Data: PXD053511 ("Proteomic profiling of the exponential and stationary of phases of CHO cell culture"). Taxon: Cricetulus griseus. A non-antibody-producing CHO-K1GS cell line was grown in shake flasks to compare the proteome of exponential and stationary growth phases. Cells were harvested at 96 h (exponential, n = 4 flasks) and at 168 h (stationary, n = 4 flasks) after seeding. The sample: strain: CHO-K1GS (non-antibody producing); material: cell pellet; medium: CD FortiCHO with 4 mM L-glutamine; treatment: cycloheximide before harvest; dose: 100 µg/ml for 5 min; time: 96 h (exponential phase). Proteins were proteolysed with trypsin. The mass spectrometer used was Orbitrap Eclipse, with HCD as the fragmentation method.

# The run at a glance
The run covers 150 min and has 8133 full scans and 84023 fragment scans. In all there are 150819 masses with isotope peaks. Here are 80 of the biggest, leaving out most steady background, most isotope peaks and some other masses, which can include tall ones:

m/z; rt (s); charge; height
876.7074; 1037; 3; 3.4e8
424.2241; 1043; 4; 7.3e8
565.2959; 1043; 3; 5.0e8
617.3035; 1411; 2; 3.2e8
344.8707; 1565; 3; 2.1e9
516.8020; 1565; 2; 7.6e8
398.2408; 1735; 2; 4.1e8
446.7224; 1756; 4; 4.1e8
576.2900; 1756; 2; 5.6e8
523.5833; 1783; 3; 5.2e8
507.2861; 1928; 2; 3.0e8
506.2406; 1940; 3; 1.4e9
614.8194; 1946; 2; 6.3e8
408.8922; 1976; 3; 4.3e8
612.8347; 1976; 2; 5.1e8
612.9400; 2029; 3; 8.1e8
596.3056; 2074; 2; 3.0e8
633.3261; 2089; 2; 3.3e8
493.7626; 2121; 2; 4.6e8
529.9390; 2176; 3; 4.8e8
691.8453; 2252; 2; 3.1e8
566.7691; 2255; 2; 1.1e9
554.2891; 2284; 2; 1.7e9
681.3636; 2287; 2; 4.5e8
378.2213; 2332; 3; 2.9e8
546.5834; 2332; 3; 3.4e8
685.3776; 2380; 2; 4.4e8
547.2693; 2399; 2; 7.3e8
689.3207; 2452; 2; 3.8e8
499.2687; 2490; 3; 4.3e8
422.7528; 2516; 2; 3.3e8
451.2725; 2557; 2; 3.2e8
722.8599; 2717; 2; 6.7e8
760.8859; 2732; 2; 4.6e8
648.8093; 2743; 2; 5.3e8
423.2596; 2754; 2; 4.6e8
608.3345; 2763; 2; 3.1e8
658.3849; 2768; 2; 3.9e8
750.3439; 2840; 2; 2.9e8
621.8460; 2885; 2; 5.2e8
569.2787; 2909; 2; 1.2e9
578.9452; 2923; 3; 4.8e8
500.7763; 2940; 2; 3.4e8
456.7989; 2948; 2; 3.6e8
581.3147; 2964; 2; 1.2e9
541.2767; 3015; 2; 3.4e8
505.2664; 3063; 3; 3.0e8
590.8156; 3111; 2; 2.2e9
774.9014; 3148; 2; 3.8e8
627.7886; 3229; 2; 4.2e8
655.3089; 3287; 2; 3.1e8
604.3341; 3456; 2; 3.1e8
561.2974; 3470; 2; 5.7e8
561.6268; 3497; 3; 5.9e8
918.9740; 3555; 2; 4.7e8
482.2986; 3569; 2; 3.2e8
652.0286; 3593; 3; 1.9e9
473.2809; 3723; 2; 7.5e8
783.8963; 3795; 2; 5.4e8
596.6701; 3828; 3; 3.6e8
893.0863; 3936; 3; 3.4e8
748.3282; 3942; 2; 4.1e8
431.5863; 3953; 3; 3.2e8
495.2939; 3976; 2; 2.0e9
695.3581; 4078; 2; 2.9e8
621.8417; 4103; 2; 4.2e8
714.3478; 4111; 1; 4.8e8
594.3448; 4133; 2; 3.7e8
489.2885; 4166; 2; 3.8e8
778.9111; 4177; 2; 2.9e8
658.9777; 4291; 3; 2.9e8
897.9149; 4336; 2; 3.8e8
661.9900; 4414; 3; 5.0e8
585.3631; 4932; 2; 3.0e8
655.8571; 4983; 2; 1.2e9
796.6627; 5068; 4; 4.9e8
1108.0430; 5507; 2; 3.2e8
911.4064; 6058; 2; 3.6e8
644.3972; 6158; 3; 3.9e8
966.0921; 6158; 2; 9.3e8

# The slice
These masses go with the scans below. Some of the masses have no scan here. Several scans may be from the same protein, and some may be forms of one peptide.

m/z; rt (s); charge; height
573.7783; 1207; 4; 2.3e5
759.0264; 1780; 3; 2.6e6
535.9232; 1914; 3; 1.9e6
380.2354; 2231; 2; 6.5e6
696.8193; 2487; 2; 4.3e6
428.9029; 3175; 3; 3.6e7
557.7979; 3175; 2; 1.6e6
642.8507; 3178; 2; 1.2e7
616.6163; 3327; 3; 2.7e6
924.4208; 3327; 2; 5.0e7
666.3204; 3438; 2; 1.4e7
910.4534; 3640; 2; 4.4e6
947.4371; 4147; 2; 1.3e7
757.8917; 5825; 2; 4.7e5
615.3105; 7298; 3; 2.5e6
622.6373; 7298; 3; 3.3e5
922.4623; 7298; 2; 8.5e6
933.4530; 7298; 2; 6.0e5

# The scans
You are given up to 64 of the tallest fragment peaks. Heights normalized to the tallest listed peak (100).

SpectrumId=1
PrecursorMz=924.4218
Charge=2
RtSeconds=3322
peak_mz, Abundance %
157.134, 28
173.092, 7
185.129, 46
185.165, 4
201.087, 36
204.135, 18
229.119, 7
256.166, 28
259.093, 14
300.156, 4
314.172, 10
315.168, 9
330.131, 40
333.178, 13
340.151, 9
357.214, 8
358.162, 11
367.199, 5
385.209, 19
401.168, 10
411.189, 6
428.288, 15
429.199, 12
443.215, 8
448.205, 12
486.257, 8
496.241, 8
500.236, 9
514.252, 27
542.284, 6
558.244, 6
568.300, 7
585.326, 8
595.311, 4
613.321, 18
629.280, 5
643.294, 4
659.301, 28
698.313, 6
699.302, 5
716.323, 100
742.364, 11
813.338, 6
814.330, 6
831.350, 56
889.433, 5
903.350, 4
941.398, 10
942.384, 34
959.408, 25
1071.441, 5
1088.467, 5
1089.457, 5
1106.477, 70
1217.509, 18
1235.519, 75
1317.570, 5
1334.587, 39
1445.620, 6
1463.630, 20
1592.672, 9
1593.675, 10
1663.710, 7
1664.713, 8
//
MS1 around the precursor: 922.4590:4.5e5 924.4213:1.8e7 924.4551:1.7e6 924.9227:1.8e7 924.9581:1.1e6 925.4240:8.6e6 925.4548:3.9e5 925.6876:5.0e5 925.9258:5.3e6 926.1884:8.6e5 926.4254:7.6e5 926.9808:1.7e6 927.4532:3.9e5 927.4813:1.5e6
Likeliest peptide: ALAEEVEFQDGPNDEGK
Estimated probability: 99%
Ion assignments: y2 (204.135); y3 (333.178); y4 (448.205); y6 (659.301); y7 (716.323); y8 (831.350); y9 (959.408); y10 (1106.477); y11 (1235.519); y12 (1334.587); y13 (1463.630); y14 (1592.672); y15 (1663.710); b2 (185.129); b3 (256.166); b4 (385.209); b5 (514.252); b6 (613.321); b7 (742.364); b8 (889.433); y3-H2O (315.168); y7-H2O (698.313); y7-NH3 (699.302); y8-H2O (813.338); y8-NH3 (814.330); y9-H2O (941.398); y9-NH3 (942.384); y10-H2O (1088.467); y10-NH3 (1089.457); y11-H2O (1217.509); y12-NH3 (1317.570); y13-H2O (1445.620); b4-H2O (367.199); b5-H2O (496.241); b6-H2O (595.311); a2 (157.134); a4 (357.214); a5 (486.257); a6 (585.326); int(AE-CO) (173.092); int(AE) (201.087); int(EV) (229.119); int(EE) (259.093); int(LAE) (314.172); int(AEE) (330.131); int(EEV-H2O) (340.151); int(EEV) (358.162); int(AEEV) (429.199); int(LAEE) (443.215); y14 M+1 (1593.675); y15 M+1 (1664.713)

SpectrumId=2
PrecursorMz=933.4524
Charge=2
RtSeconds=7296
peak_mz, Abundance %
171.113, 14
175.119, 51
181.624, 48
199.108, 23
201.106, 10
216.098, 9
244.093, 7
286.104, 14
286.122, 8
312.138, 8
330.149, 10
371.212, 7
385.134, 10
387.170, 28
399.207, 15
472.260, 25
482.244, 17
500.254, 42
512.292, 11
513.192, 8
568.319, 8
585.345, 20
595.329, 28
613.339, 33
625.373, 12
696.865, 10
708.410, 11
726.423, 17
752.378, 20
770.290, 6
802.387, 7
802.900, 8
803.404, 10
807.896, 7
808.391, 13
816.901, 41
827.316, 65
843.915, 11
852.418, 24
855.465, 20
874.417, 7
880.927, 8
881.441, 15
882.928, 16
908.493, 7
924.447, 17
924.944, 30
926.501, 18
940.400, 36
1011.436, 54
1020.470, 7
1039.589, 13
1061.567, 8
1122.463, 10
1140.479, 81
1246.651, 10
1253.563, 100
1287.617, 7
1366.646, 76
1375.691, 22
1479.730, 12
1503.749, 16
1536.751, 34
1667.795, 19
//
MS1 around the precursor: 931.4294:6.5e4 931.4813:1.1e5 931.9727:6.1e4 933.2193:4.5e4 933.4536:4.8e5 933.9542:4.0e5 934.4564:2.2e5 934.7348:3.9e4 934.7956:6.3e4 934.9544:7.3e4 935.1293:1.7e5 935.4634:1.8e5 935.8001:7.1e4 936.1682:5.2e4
Likeliest peptide: TPMGLLLEALGQEQEAGS with a sodium ion in place of a proton (+21.982 Da); the site is not settled
Estimated probability: 90%
Ion assignments: y4 (385.134); y5 (513.192); y7 (770.290); y8 (827.316); y9 (940.400); y10 (1011.436); y11 (1140.479); y12 (1253.563); y13 (1366.646); y14 (1479.730); y15 (1536.751); y16 (1667.795); b2 (199.108); b3 (330.149); b4 (387.170); b5 (500.254); b6 (613.339); b7 (726.423); b8 (855.465); b9 (926.501); b10 (1039.589); y3-H2O (216.098); y11-H2O (1122.463); b3-H2O (312.138); b5-H2O (482.244); b6-H2O (595.329); b7-H2O (708.410); b9-H2O (908.493); a2 (171.113); a5 (472.260); a6 (585.345); p-H2O(2+) (924.447); p-NH3(2+) (924.944); int(PMG) (286.122); int(PMGL) (399.207); int(PMGLL) (512.292); int(PMGLLL) (625.373)

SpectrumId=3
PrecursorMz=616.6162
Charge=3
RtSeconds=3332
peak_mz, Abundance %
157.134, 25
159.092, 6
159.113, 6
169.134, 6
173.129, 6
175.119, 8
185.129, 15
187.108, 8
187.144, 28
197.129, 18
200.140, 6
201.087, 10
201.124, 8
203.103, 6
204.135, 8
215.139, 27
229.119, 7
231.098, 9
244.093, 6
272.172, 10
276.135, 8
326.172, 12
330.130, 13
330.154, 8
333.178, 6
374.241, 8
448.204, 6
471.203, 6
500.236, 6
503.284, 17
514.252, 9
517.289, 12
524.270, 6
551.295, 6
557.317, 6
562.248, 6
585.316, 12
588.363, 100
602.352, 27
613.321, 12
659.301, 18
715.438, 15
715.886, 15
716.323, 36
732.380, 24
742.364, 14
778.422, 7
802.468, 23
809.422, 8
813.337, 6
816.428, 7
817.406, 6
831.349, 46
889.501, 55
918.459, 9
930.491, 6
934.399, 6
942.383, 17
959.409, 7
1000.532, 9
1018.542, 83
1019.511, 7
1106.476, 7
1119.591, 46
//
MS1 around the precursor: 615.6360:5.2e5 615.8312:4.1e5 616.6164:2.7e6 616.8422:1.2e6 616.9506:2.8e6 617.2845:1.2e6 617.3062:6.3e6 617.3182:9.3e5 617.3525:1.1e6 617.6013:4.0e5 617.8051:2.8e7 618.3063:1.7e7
Same neutral mass as scan 1, in a different charge state and at about the same time. Shared peaks include that scan's y2, y3, y4, y6, y7, y8, y9 and y10.
Likeliest peptide: ALAEEVEFQDGPNDEGK
Estimated probability: 99%
Ion assignments: y2 (204.135); y3 (333.178); y4 (448.204); y5 (562.248); y6 (659.301); y6(2+) (330.154); y7 (716.323); y8 (831.349); y9 (959.409); y10 (1106.476); b2 (185.129); b5 (514.252); b6 (613.321); b7 (742.364); y2-NH3 (187.108); y8-H2O (813.337); y9-NH3 (942.383); y9-H2O(2+) (471.203); a2 (157.134); int(AEE) (330.130)

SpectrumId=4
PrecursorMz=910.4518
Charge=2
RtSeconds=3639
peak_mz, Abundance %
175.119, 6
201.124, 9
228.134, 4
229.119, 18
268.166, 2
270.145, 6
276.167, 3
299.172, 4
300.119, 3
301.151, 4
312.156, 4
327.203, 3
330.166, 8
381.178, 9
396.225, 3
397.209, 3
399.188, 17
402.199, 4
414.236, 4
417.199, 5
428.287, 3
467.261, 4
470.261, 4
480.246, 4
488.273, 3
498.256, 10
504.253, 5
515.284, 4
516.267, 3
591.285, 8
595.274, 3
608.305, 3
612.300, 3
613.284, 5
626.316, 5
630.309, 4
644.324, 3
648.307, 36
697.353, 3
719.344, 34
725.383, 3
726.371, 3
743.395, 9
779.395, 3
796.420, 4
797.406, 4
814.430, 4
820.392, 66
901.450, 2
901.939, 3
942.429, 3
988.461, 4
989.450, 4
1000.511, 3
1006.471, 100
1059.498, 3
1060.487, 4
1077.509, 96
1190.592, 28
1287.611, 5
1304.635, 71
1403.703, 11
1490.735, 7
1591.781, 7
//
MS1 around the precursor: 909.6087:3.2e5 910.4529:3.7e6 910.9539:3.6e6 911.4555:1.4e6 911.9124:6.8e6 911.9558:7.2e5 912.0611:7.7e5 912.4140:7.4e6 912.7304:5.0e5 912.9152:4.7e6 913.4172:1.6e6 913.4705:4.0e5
Likeliest peptide: VETSVNLAWTAGSNNTR
Estimated probability: 99%
Ion assignments: y1 (175.119); y2 (276.167); y4 (504.253); y5 (591.285); y6 (648.307); y7 (719.344); y8 (820.392); y9 (1006.471); y10 (1077.509); y11 (1190.592); y12 (1304.635); y13 (1403.703); y14 (1490.735); y15 (1591.781); b2 (229.119); b3 (330.166); b4 (417.199); b5 (516.267); b6 (630.309); b7 (743.395); b8 (814.430); b9 (1000.511); y9-H2O (988.461); y9-NH3 (989.450); y10-H2O (1059.498); y10-NH3 (1060.487); y12-NH3 (1287.611); b3-H2O (312.156); b4-H2O (399.188); b5-H2O (498.256); b6-H2O (612.300); b6-NH3 (613.284); b7-H2O (725.383); b7-NH3 (726.371); b8-H2O (796.420); b8-NH3 (797.406); a2 (201.124); a5 (488.273); p-H2O(2+) (901.450); p-NH3(2+) (901.939); int(NL) (228.134); int(NLA) (299.172); int(SVN) (301.151); int(VNL) (327.203); int(TSVN) (402.199); int(SVNL) (414.236)

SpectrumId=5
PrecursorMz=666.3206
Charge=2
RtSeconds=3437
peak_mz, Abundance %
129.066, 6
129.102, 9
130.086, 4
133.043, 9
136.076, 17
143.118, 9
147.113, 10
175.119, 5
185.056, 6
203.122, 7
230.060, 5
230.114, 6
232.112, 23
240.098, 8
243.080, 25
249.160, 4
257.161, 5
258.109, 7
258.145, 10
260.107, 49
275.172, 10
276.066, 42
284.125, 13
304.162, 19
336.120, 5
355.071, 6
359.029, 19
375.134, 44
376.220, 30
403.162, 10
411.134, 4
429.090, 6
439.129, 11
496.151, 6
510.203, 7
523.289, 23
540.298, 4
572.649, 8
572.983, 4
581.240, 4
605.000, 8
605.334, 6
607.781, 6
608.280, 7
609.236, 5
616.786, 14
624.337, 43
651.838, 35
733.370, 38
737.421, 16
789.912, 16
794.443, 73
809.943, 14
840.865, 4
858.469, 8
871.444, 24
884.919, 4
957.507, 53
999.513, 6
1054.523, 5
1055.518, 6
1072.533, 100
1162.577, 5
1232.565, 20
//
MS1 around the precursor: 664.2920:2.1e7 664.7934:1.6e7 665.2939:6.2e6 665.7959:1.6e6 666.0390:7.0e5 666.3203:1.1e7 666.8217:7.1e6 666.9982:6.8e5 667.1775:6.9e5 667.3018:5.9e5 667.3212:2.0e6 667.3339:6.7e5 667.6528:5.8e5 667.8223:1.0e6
Likeliest peptide: VC(cam)DYGLTFTQK
Estimated probability: 99%
Ion assignments: y1 (147.113); y2 (275.172); y3 (376.220); y4 (523.289); y5 (624.337); y6 (737.421); y7 (794.443); y8 (957.507); y9 (1072.533); y10 (1232.565); y10(2+) (616.786); b2 (260.107); b3 (375.134); y1-H2O (129.102); y1-NH3 (130.086); y2-H2O (257.161); y2-NH3 (258.145); y5-NH3(2+) (304.162); y9-H2O (1054.523); y10-H2O(2+) (607.781); a2 (232.112); int(TQ) (230.114); int(C(cam)D) (276.066); int(DYG) (336.120); int(C(cam)DY) (439.129); int(C(cam)DYG) (496.151); imm C(cam) (133.043); imm Y (136.076); y10-H2O(2+) M+1 (608.280); y9-H2O M+1 (1055.518)

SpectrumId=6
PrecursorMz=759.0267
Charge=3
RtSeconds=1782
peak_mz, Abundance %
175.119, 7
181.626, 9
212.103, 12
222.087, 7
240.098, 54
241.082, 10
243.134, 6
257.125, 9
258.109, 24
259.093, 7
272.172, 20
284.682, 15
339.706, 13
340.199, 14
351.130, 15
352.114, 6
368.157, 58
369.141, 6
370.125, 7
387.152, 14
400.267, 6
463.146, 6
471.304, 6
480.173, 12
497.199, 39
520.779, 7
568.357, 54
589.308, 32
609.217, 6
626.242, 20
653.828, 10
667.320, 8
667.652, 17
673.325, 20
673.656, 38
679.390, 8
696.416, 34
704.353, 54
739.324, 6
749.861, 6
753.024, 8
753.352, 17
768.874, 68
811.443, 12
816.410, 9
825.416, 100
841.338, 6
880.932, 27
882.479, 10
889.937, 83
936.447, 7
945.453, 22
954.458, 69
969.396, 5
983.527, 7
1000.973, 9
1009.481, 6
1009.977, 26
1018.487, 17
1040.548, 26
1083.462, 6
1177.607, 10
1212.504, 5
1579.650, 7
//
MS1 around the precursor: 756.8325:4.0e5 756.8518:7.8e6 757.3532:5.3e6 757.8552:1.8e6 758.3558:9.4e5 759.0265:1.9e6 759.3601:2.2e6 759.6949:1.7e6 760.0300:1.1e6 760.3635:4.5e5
Likeliest peptide: (pyro)-QQQEELETEHGTADQPAKPR
Estimated probability: 99%
Ion assignments: y1 (175.119); y2 (272.172); y3 (400.267); y4 (471.304); y5 (568.357); y5(2+) (284.682); y6 (696.416); y7 (811.443); y8 (882.479); y9 (983.527); y10 (1040.548); y10(2+) (520.779); y11 (1177.607); y11(2+) (589.308); y12(2+) (653.828); y13(2+) (704.353); y14(2+) (768.874); y15(2+) (825.416); y16(2+) (889.937); y17(2+) (954.458); y18(2+) (1018.487); b2 (240.098); b3 (368.157); b4 (497.199); b5 (626.242); b6 (739.324); b14 (1579.650); y6-NH3 (679.390); y6-NH3(2+) (340.199); y15-H2O(2+) (816.410); y16-H2O(2+) (880.932); y17-H2O(2+) (945.453); y18-H2O(2+) (1009.481); y18-NH3(2+) (1009.977); b2-H2O (222.087); b3-NH3 (351.130); b4-NH3 (480.173); b5-NH3 (609.217); a2 (212.103); p-H2O(3+) (753.024); p-NH3(3+) (753.352); int(EE-H2O) (241.082); int(EL) (243.134); int(QQ) (257.125); int(QE) (258.109); int(EE) (259.093); int(QEE-H2O) (369.141); int(QEE) (387.152)

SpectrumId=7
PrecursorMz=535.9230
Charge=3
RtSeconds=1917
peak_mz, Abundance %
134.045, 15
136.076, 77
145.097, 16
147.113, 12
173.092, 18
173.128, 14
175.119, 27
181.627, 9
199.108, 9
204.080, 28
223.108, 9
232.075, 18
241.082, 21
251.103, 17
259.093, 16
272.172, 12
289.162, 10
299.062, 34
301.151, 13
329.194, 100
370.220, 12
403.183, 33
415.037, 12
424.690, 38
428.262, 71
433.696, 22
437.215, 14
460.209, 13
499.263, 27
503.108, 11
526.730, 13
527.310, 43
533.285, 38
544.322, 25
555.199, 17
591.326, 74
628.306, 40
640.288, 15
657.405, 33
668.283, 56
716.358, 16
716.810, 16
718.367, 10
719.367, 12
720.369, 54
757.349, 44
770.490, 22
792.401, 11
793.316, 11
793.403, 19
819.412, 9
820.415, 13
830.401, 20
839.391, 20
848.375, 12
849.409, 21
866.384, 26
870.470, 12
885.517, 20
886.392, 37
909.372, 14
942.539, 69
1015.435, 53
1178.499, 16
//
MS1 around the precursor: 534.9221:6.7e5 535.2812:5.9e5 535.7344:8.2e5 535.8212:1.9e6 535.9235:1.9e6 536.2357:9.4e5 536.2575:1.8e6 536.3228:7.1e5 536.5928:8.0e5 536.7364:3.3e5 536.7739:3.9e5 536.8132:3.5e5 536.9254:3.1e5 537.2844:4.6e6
Likeliest peptide: GRGVEEEEEYVGPR
Estimated probability: 99%
Ion assignments: y1 (175.119); y2 (272.172); y3 (329.194); y4 (428.262); y5 (591.326); y6 (720.369); y7 (849.409); b4 (370.220); b5 (499.263); b6 (628.306); b7 (757.349); b8 (886.392); b9 (1015.435); b10 (1178.499); int(EE-H2O) (241.082); int(EE) (259.093); imm Y (136.076)
Looks chimeric with: KGDIIQLQR, 2+, precursor 535.82. Ions: b3 (301.151); y4 (544.322); y5 (657.405); y6 (770.490); y7 (885.517); y8 (942.539)

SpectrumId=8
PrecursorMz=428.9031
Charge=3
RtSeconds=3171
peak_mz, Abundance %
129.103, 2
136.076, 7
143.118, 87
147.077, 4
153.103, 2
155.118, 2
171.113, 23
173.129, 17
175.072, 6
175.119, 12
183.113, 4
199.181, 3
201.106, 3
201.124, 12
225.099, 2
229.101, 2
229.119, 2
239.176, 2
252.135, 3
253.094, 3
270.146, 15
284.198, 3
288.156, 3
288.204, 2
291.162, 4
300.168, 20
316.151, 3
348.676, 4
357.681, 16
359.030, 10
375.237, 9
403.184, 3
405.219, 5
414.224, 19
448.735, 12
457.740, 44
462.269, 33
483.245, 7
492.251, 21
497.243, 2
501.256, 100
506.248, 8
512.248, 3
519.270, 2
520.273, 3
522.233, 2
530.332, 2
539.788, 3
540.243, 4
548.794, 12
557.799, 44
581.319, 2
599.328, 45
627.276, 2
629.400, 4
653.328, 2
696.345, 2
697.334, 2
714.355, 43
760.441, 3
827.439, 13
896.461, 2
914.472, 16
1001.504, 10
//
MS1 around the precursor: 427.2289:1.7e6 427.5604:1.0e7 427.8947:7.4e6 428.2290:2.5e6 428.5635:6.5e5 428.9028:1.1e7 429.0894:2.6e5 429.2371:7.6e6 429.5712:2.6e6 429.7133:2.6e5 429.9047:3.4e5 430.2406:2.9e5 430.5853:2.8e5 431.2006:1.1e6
Likeliest peptide: GLLSSLDHSSIR
Estimated probability: 99%
Ion assignments: y1 (175.119); y2 (288.204); y3 (375.237); y4 (462.269); y5 (599.328); y5(2+) (300.168); y6 (714.355); y6(2+) (357.681); y7 (827.439); y7(2+) (414.224); y8 (914.472); y8(2+) (457.740); y9 (1001.504); y9(2+) (501.256); y10(2+) (557.799); b2 (171.113); b3 (284.198); y5-H2O (581.319); y5-H2O(2+) (291.162); y6-H2O (696.345); y6-NH3 (697.334); y6-H2O(2+) (348.676); y7-H2O(2+) (405.219); y8-H2O (896.461); y8-H2O(2+) (448.735); y9-H2O(2+) (492.251); y10-H2O(2+) (548.794); b2-H2O (153.103); a2 (143.118); int(SS-CO) (147.077); int(LS-CO) (173.129); int(SS) (175.072); int(LS-H2O) (183.113); int(LS) (201.124); int(HS) (225.099); int(LD) (229.119); int(DH) (253.094); int(LSS-H2O) (270.146); int(LSS) (288.156); int(SLD) (316.151); int(SSLD) (403.184)

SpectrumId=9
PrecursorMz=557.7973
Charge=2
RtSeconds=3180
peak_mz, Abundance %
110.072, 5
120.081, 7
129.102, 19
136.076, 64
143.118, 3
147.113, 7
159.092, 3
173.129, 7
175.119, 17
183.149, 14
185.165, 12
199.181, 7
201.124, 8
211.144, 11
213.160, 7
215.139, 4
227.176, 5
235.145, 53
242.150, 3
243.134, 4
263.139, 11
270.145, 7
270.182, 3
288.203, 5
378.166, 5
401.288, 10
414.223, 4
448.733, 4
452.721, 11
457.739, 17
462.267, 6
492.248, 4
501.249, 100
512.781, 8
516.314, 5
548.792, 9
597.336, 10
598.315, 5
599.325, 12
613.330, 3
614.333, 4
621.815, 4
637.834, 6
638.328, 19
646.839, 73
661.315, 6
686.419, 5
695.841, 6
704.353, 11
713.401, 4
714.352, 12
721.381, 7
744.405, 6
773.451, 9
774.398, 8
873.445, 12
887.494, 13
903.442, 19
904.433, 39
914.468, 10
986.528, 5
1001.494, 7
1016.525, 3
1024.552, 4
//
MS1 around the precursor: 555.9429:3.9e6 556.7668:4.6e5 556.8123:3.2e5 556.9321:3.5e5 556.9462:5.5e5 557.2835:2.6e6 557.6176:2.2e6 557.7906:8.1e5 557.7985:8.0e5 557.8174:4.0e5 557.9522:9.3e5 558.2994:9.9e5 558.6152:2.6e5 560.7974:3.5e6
Relative to scan 8, the neutral mass is about 170.11 Da lighter. The two peak together, so the shorter may have broken off the longer in the ion source. Recurring here: that scan's y2, y4, y5, y6, y7(2+), y8, y8(2+) and y9.
Likeliest peptide: LSSLDHSSIR
Estimated probability: 99%
Ion assignments: y1 (175.119); y2 (288.203); y4 (462.267); y5 (599.325); y6 (714.352); y7(2+) (414.223); y8 (914.468); y8(2+) (457.739); y9 (1001.494); b2 (201.124); y8-H2O(2+) (448.733); y9-H2O(2+) (492.248); b3-H2O (270.145); a2 (173.129); p-H2O(2+) (548.792); imm H (110.072)

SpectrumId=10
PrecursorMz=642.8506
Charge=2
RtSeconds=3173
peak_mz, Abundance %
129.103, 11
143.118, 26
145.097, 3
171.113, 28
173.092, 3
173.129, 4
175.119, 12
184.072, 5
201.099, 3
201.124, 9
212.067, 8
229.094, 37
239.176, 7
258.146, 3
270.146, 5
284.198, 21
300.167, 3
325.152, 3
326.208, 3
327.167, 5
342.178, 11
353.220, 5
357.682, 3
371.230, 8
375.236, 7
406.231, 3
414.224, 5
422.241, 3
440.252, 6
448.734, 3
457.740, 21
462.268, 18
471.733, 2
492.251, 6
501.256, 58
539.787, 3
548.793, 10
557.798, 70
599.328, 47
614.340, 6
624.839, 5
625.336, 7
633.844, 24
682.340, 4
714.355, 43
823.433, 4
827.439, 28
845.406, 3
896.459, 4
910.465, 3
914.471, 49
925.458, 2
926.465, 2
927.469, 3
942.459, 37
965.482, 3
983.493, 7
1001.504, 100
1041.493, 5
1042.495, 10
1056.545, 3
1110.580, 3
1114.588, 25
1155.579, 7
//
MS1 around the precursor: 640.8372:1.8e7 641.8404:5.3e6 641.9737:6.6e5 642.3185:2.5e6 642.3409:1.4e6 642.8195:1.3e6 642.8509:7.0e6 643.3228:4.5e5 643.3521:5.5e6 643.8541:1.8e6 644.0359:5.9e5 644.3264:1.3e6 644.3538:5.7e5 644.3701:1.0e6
The same neutral mass as scan 8, at another charge and at about the same time. Recurring here: that scan's y6(2+), y7, y7(2+), y8, y8(2+), y9, y9(2+) and y10(2+).
Likeliest peptide: GLLSSLDHSSIR
Estimated probability: 99%
Ion assignments: y1 (175.119); y3 (375.236); y4 (462.268); y5 (599.328); y6 (714.355); y6(2+) (357.682); y7 (827.439); y7(2+) (414.224); y8 (914.471); y8(2+) (457.740); y9 (1001.504); y9(2+) (501.256); y10 (1114.588); y10(2+) (557.798); y11(2+) (614.340); b2 (171.113); b3 (284.198); b4 (371.230); b8 (823.433); b9 (910.465); b11 (1110.580); y8-H2O (896.459); y8-H2O(2+) (448.734); y9-H2O (983.493); y9-H2O(2+) (492.251); y10-H2O(2+) (548.793); b4-H2O (353.220); b5-H2O (440.252); a2 (143.118); p-H2O(2+) (633.844); int(LS-CO) (173.129); int(LS) (201.124)
Looks chimeric with: NNIPYFETSAK, 2+, precursor 642.32. Ions: b2 (229.094); b3 (342.178); y4 (406.231); y6 (682.340); y7 (845.406); y8 (942.459)

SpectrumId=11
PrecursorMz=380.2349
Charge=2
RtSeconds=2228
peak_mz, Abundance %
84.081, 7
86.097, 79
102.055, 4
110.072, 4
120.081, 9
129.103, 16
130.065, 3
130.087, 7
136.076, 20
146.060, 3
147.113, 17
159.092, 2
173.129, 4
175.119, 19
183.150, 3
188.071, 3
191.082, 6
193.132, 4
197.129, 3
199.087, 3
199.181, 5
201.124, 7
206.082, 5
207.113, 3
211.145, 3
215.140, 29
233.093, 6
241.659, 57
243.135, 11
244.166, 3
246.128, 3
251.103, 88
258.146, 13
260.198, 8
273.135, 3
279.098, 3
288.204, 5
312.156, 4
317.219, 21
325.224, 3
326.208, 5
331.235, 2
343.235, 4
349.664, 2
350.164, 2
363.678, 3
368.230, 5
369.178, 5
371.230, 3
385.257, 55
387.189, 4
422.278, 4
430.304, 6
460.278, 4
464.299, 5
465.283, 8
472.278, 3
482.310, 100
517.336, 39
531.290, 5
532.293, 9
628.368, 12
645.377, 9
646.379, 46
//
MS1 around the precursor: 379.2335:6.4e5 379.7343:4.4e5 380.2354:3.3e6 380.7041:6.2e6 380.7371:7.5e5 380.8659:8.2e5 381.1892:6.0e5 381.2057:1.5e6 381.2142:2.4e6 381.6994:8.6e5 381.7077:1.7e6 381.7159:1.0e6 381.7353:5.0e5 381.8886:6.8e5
Likeliest peptide: IESIGLK
Estimated probability: 70%
Other possibilities: IESLGIK - 25%
Leucine and isoleucine cannot be told apart here.
Ion assignments, assuming the first: y1 (147.113); y2 (260.198); y3 (317.219); y4 (430.304); y5 (517.336); y6 (646.379); b2 (243.135); y1-H2O (129.103); y1-NH3 (130.087); y6-H2O (628.368); b3-H2O (312.156); a2 (215.140); p-H2O(2+) (371.230); int(SIG) (258.146); int(ESIG) (387.189); imm K-NH3 (84.081); imm L/I (86.097); imm E (102.055)

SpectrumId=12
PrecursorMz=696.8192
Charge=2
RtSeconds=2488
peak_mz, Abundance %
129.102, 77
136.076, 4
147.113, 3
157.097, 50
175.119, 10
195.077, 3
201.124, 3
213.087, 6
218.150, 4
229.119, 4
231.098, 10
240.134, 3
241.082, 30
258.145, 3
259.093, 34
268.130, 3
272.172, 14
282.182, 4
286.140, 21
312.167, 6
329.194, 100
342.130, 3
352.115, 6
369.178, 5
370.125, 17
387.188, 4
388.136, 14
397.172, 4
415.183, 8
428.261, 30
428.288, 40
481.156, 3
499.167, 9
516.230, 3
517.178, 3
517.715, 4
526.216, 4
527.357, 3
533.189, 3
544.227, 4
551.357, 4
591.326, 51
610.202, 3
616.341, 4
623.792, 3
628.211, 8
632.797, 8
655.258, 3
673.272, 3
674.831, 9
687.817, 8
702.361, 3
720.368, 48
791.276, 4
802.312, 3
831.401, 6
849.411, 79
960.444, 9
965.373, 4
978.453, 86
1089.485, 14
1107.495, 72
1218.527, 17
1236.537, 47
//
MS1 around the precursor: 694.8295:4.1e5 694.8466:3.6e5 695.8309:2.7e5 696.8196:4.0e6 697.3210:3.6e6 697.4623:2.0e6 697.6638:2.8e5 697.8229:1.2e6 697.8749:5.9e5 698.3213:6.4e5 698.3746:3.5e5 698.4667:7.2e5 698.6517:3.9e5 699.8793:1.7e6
Against scan 7, the neutral mass is about 213.12 Da lighter. The peaks in common include that scan's y1, y2, y3, y4, y5, y6 and y7. Shifted by that mass: that scan's b4 to 157.097 (b2 here), b5 to 286.140 (b3 here), b6 to 415.183 (b4 here), b7 to 544.227 (b5 here), b8 to 673.272 (b6 here).
Likeliest peptide: GVEEEEEYVGPR
Estimated probability: 99%
Ion assignments: y1 (175.119); y2 (272.172); y3 (329.194); y4 (428.261); y5 (591.326); y6 (720.368); y7 (849.411); y8 (978.453); y9 (1107.495); y10 (1236.537); b2 (157.097); b3 (286.140); b4 (415.183); b5 (544.227); b6 (673.272); b7 (802.312); b8 (965.373); b11 (1218.527); y3-NH3 (312.167); y6-H2O (702.361); y7-H2O (831.401); y8-H2O (960.444); y9-H2O (1089.485); b3-H2O (268.130); b4-H2O (397.172); b5-H2O (526.216); b6-H2O (655.258); a2 (129.102); a3 (258.145); a4 (387.188); a5 (516.230); p-H2O(2+) (687.817); int(VE-CO) (201.124); int(VE) (229.119); int(EE-CO) (231.098); int(EE-H2O) (241.082); int(EE) (259.093); int(EEE-H2O) (370.125); int(EEE) (388.136); int(EEEE) (517.178); imm Y (136.076)

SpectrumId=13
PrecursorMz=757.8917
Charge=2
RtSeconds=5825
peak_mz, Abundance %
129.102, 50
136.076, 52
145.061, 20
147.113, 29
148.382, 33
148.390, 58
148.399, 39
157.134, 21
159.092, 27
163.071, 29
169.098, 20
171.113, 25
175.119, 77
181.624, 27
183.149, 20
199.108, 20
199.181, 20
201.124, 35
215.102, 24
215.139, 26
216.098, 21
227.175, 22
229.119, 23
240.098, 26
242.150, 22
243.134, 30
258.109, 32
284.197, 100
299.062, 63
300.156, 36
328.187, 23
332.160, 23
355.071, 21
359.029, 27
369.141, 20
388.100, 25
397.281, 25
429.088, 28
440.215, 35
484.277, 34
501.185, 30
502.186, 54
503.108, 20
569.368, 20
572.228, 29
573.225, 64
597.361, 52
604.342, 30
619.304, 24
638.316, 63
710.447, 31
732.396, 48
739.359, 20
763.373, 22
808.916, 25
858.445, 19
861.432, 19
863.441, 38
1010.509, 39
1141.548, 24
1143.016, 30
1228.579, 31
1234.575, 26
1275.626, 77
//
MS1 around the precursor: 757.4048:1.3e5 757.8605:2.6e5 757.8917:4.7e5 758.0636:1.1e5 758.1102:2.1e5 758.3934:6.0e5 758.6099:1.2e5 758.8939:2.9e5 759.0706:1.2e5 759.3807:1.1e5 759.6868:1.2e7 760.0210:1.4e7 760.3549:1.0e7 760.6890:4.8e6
Likeliest peptide: GLLLEALGQEQEAGS
Estimated probability: 80%
Ion assignments: y2 (163.071); b2 (171.113); b3 (284.197); b4 (397.281); b6 (597.361); b7 (710.447); y2-H2O (145.061); y3-H2O (216.098); a6 (569.368)

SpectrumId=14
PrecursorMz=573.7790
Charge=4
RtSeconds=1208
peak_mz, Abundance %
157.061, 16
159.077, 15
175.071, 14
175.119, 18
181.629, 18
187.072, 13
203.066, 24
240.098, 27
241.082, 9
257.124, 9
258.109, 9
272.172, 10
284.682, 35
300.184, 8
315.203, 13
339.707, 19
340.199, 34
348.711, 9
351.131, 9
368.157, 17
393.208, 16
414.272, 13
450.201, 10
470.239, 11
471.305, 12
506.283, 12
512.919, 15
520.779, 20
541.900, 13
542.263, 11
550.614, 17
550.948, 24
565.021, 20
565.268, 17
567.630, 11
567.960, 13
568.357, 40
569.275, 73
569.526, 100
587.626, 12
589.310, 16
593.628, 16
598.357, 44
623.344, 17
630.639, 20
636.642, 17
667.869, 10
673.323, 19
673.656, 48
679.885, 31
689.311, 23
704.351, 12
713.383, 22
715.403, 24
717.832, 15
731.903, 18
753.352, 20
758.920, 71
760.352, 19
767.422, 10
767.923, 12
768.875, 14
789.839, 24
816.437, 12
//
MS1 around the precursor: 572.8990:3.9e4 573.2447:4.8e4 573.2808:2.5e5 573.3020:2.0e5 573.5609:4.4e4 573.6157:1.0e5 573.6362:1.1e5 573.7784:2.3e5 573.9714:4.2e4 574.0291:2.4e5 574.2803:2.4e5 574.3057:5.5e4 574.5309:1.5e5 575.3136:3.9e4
Relative to scan 6, this peptide measures about 17.03 Da heavier. Recurring here: that scan's y2, y4, y5, y5(2+), y10(2+), y11(2+), y13(2+) and y14(2+). Shifted by that mass: that scan's b2 to 257.124.
Likeliest peptide: QQQEELETEHGTADQPAKPR
Estimated probability: 99%
Ion assignments: y1 (175.119); y2 (272.172); y4 (471.305); y5 (568.357); y5(2+) (284.682); y6(2+) (348.711); y10(2+) (520.779); y11(2+) (589.310); y11(3+) (393.208); y13(2+) (704.351); y14(2+) (768.875); y14(3+) (512.919); y15(3+) (550.614); y16(3+) (593.628); y17(3+) (636.642); b2 (257.124); y6-NH3(2+) (340.199); b2-NH3 (240.098); b3-NH3 (368.157); b14-H2O(2+) (789.839); p-H2O(4+) (569.275); p-NH3(4+) (569.526); int(GT) (159.077); int(AD) (187.072); int(QE) (258.109); y15(3+) M+1 (550.948)

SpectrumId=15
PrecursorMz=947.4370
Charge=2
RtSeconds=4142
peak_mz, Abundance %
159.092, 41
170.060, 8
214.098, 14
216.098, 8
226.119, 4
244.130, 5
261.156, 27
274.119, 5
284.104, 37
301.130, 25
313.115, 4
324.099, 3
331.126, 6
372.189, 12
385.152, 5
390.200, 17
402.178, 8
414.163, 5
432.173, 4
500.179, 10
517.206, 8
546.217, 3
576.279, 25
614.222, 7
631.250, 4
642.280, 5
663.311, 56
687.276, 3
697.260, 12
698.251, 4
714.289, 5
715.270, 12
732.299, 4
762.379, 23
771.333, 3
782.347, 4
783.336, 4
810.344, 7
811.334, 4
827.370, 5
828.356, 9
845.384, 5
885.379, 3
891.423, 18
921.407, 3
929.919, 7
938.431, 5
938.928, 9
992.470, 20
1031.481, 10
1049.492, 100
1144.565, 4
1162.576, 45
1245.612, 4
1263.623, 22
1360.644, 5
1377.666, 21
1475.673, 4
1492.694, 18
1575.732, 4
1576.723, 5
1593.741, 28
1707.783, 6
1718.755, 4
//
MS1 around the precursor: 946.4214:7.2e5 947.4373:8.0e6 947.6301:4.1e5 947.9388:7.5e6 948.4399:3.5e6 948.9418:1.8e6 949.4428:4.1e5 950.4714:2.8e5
Likeliest peptide: WNTDNTLGTEVSWENK
Estimated probability: 99%
Ion assignments: y2 (261.156); y3 (390.200); y4 (576.279); y5 (663.311); y6 (762.379); y7 (891.423); y8 (992.470); y9 (1049.492); y10 (1162.576); y11 (1263.623); y12 (1377.666); y13 (1492.694); y14 (1593.741); y15 (1707.783); b2 (301.130); b3 (402.178); b4 (517.206); b5 (631.250); b6 (732.299); b7 (845.384); y2-NH3 (244.130); y3-H2O (372.189); y9-H2O (1031.481); y10-H2O (1144.565); y11-H2O (1245.612); y12-NH3 (1360.644); y13-NH3 (1475.673); y14-H2O (1575.732); y14-NH3 (1576.723); b2-NH3 (284.104); b3-NH3 (385.152); b4-NH3 (500.179); b5-NH3 (614.222); b6-H2O (714.289); b6-NH3 (715.270); b7-H2O (827.370); b7-NH3 (828.356); b8-NH3 (885.379); p-H2O(2+) (938.431); p-NH3(2+) (938.928); int(NT) (216.098); int(SW) (274.119); int(NTD-H2O) (313.115); int(NTD) (331.126); int(TDNT) (432.173); imm W (159.092)

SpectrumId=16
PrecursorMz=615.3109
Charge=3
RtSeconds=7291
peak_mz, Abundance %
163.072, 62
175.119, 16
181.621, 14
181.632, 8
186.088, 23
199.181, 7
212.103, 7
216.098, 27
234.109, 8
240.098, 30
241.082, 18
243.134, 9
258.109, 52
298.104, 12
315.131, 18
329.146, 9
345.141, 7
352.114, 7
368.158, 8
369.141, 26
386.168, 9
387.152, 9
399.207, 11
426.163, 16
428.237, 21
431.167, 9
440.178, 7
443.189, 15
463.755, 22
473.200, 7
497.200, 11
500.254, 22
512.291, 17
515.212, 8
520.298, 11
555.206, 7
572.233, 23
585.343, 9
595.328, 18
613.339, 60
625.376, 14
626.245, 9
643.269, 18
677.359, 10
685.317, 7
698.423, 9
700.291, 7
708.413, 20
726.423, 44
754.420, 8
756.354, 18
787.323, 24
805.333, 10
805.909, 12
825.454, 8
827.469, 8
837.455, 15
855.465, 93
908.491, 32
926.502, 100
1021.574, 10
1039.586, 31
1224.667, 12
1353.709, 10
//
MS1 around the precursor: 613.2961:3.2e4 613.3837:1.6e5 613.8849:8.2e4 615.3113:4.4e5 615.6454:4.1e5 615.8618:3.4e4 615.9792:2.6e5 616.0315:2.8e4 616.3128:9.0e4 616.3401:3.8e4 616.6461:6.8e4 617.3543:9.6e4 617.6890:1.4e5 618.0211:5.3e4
Compared with scan 2, the neutral mass is about 21.98 Da lighter. Recurring here: scan 2's b5, b6, b7, b8, b9 and b10. Moved by the same mass: that scan's y8 to 805.333.
Likeliest peptide: TPMGLLLEALGQEQEAGS
Estimated probability: 99%
Ion assignments: y2 (163.072); y3 (234.109); y8 (805.333); b5 (500.254); b6 (613.339); b7 (726.423); b8 (855.465); b9 (926.502); b10 (1039.586); b12 (1224.667); b13 (1353.709); y3-H2O (216.098); y4-H2O (345.141); y5-H2O (473.200); y8-H2O (787.323); b6-H2O (595.328); b7-H2O (708.413); b8-H2O (837.455); b9-H2O (908.491); b10-H2O (1021.574); a6 (585.343); a7 (698.423); a8 (827.469); int(GQ) (186.088); int(QE-H2O) (240.098); int(LE) (243.134); int(QE) (258.109); int(GQE) (315.131); int(QEA) (329.146); int(QEQ-H2O) (368.158); int(EQE-H2O) (369.141); int(QEQ) (386.168); int(EQE) (387.152); int(PMGL) (399.207); int(GQEQ) (443.189); int(PMGLL) (512.291); int(QEQE) (515.212); int(PMGLLL) (625.376)

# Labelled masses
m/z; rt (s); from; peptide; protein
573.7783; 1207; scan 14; QQQEELETEHGTADQPAKPR; Bystin isoform X2 (A0A9J7F7U7)
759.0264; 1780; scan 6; (pyro)-QQQEELETEHGTADQPAKPR; Bystin isoform X2 (A0A9J7F7U7)
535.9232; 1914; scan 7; GRGVEEEEEYVGPR; Bystin isoform X2 (A0A9J7F7U7)
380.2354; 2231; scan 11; IESIGLK (I or L uncertain); Praf2
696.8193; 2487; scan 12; GVEEEEEYVGPR; Bystin isoform X2 (A0A9J7F7U7)
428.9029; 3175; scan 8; GLLSSLDHSSIR; Cytochrome c1, heme protein, mitochondrial (A0A8C2M4Y2)
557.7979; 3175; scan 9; LSSLDHSSIR; Cytochrome c1, heme protein, mitochondrial (A0A8C2M4Y2)
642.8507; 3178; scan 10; GLLSSLDHSSIR; Cytochrome c1, heme protein, mitochondrial (A0A8C2M4Y2)
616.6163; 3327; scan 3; ALAEEVEFQDGPNDEGK; Cytochrome c1, heme protein, mitochondrial (A0A8C2M4Y2)
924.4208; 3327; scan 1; ALAEEVEFQDGPNDEGK; Cytochrome c1, heme protein, mitochondrial (A0A8C2M4Y2)
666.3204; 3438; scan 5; VC(cam)DYGLTFTQK; Vdac3
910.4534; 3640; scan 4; VETSVNLAWTAGSNNTR; Vdac3
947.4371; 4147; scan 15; WNTDNTLGTEVSWENK; Vdac3
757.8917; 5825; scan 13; GLLLEALGQEQEAGS (uncertain); Praf2, if the peptide is right
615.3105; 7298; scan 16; TPMGLLLEALGQEQEAGS; Praf2
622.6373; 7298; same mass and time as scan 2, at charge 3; TPMGLLLEALGQEQEAGS with a sodium ion in place of a proton (+21.982 Da); the site is not settled; Praf2
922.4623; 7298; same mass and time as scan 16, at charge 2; TPMGLLLEALGQEQEAGS; Praf2
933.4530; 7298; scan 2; TPMGLLLEALGQEQEAGS with a sodium ion in place of a proton (+21.982 Da); the site is not settled; Praf2

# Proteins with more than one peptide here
- Scans 1, 3, 8, 9 and 10: 3 peptides of Cytochrome c1, heme protein, mitochondrial (LOC100766032, A0A8C2M4Y2). These scans cover residues 100-111 and 147-163 of its 325 residues.
- Scans 2, 11 and 16: 2 peptides of PRA1 family protein (Praf2, A0A061HX82). These scans cover residues 153-159 and 161-178 of its 178 residues. Scan 13 may belong here too.
- Scans 4, 5 and 15: 3 peptides of Non-selective voltage-gated ion channel VDAC3 (Vdac3, A0A3L7IDB5). These scans cover residues 64-90 and 202-218 of its 283 residues.
- Scans 6, 7, 12 and 14: 3 peptides of Bystin isoform X2 (LOC100772765, A0A9J7F7U7). These scans cover residues 39-52 and 63-82 of its 436 residues.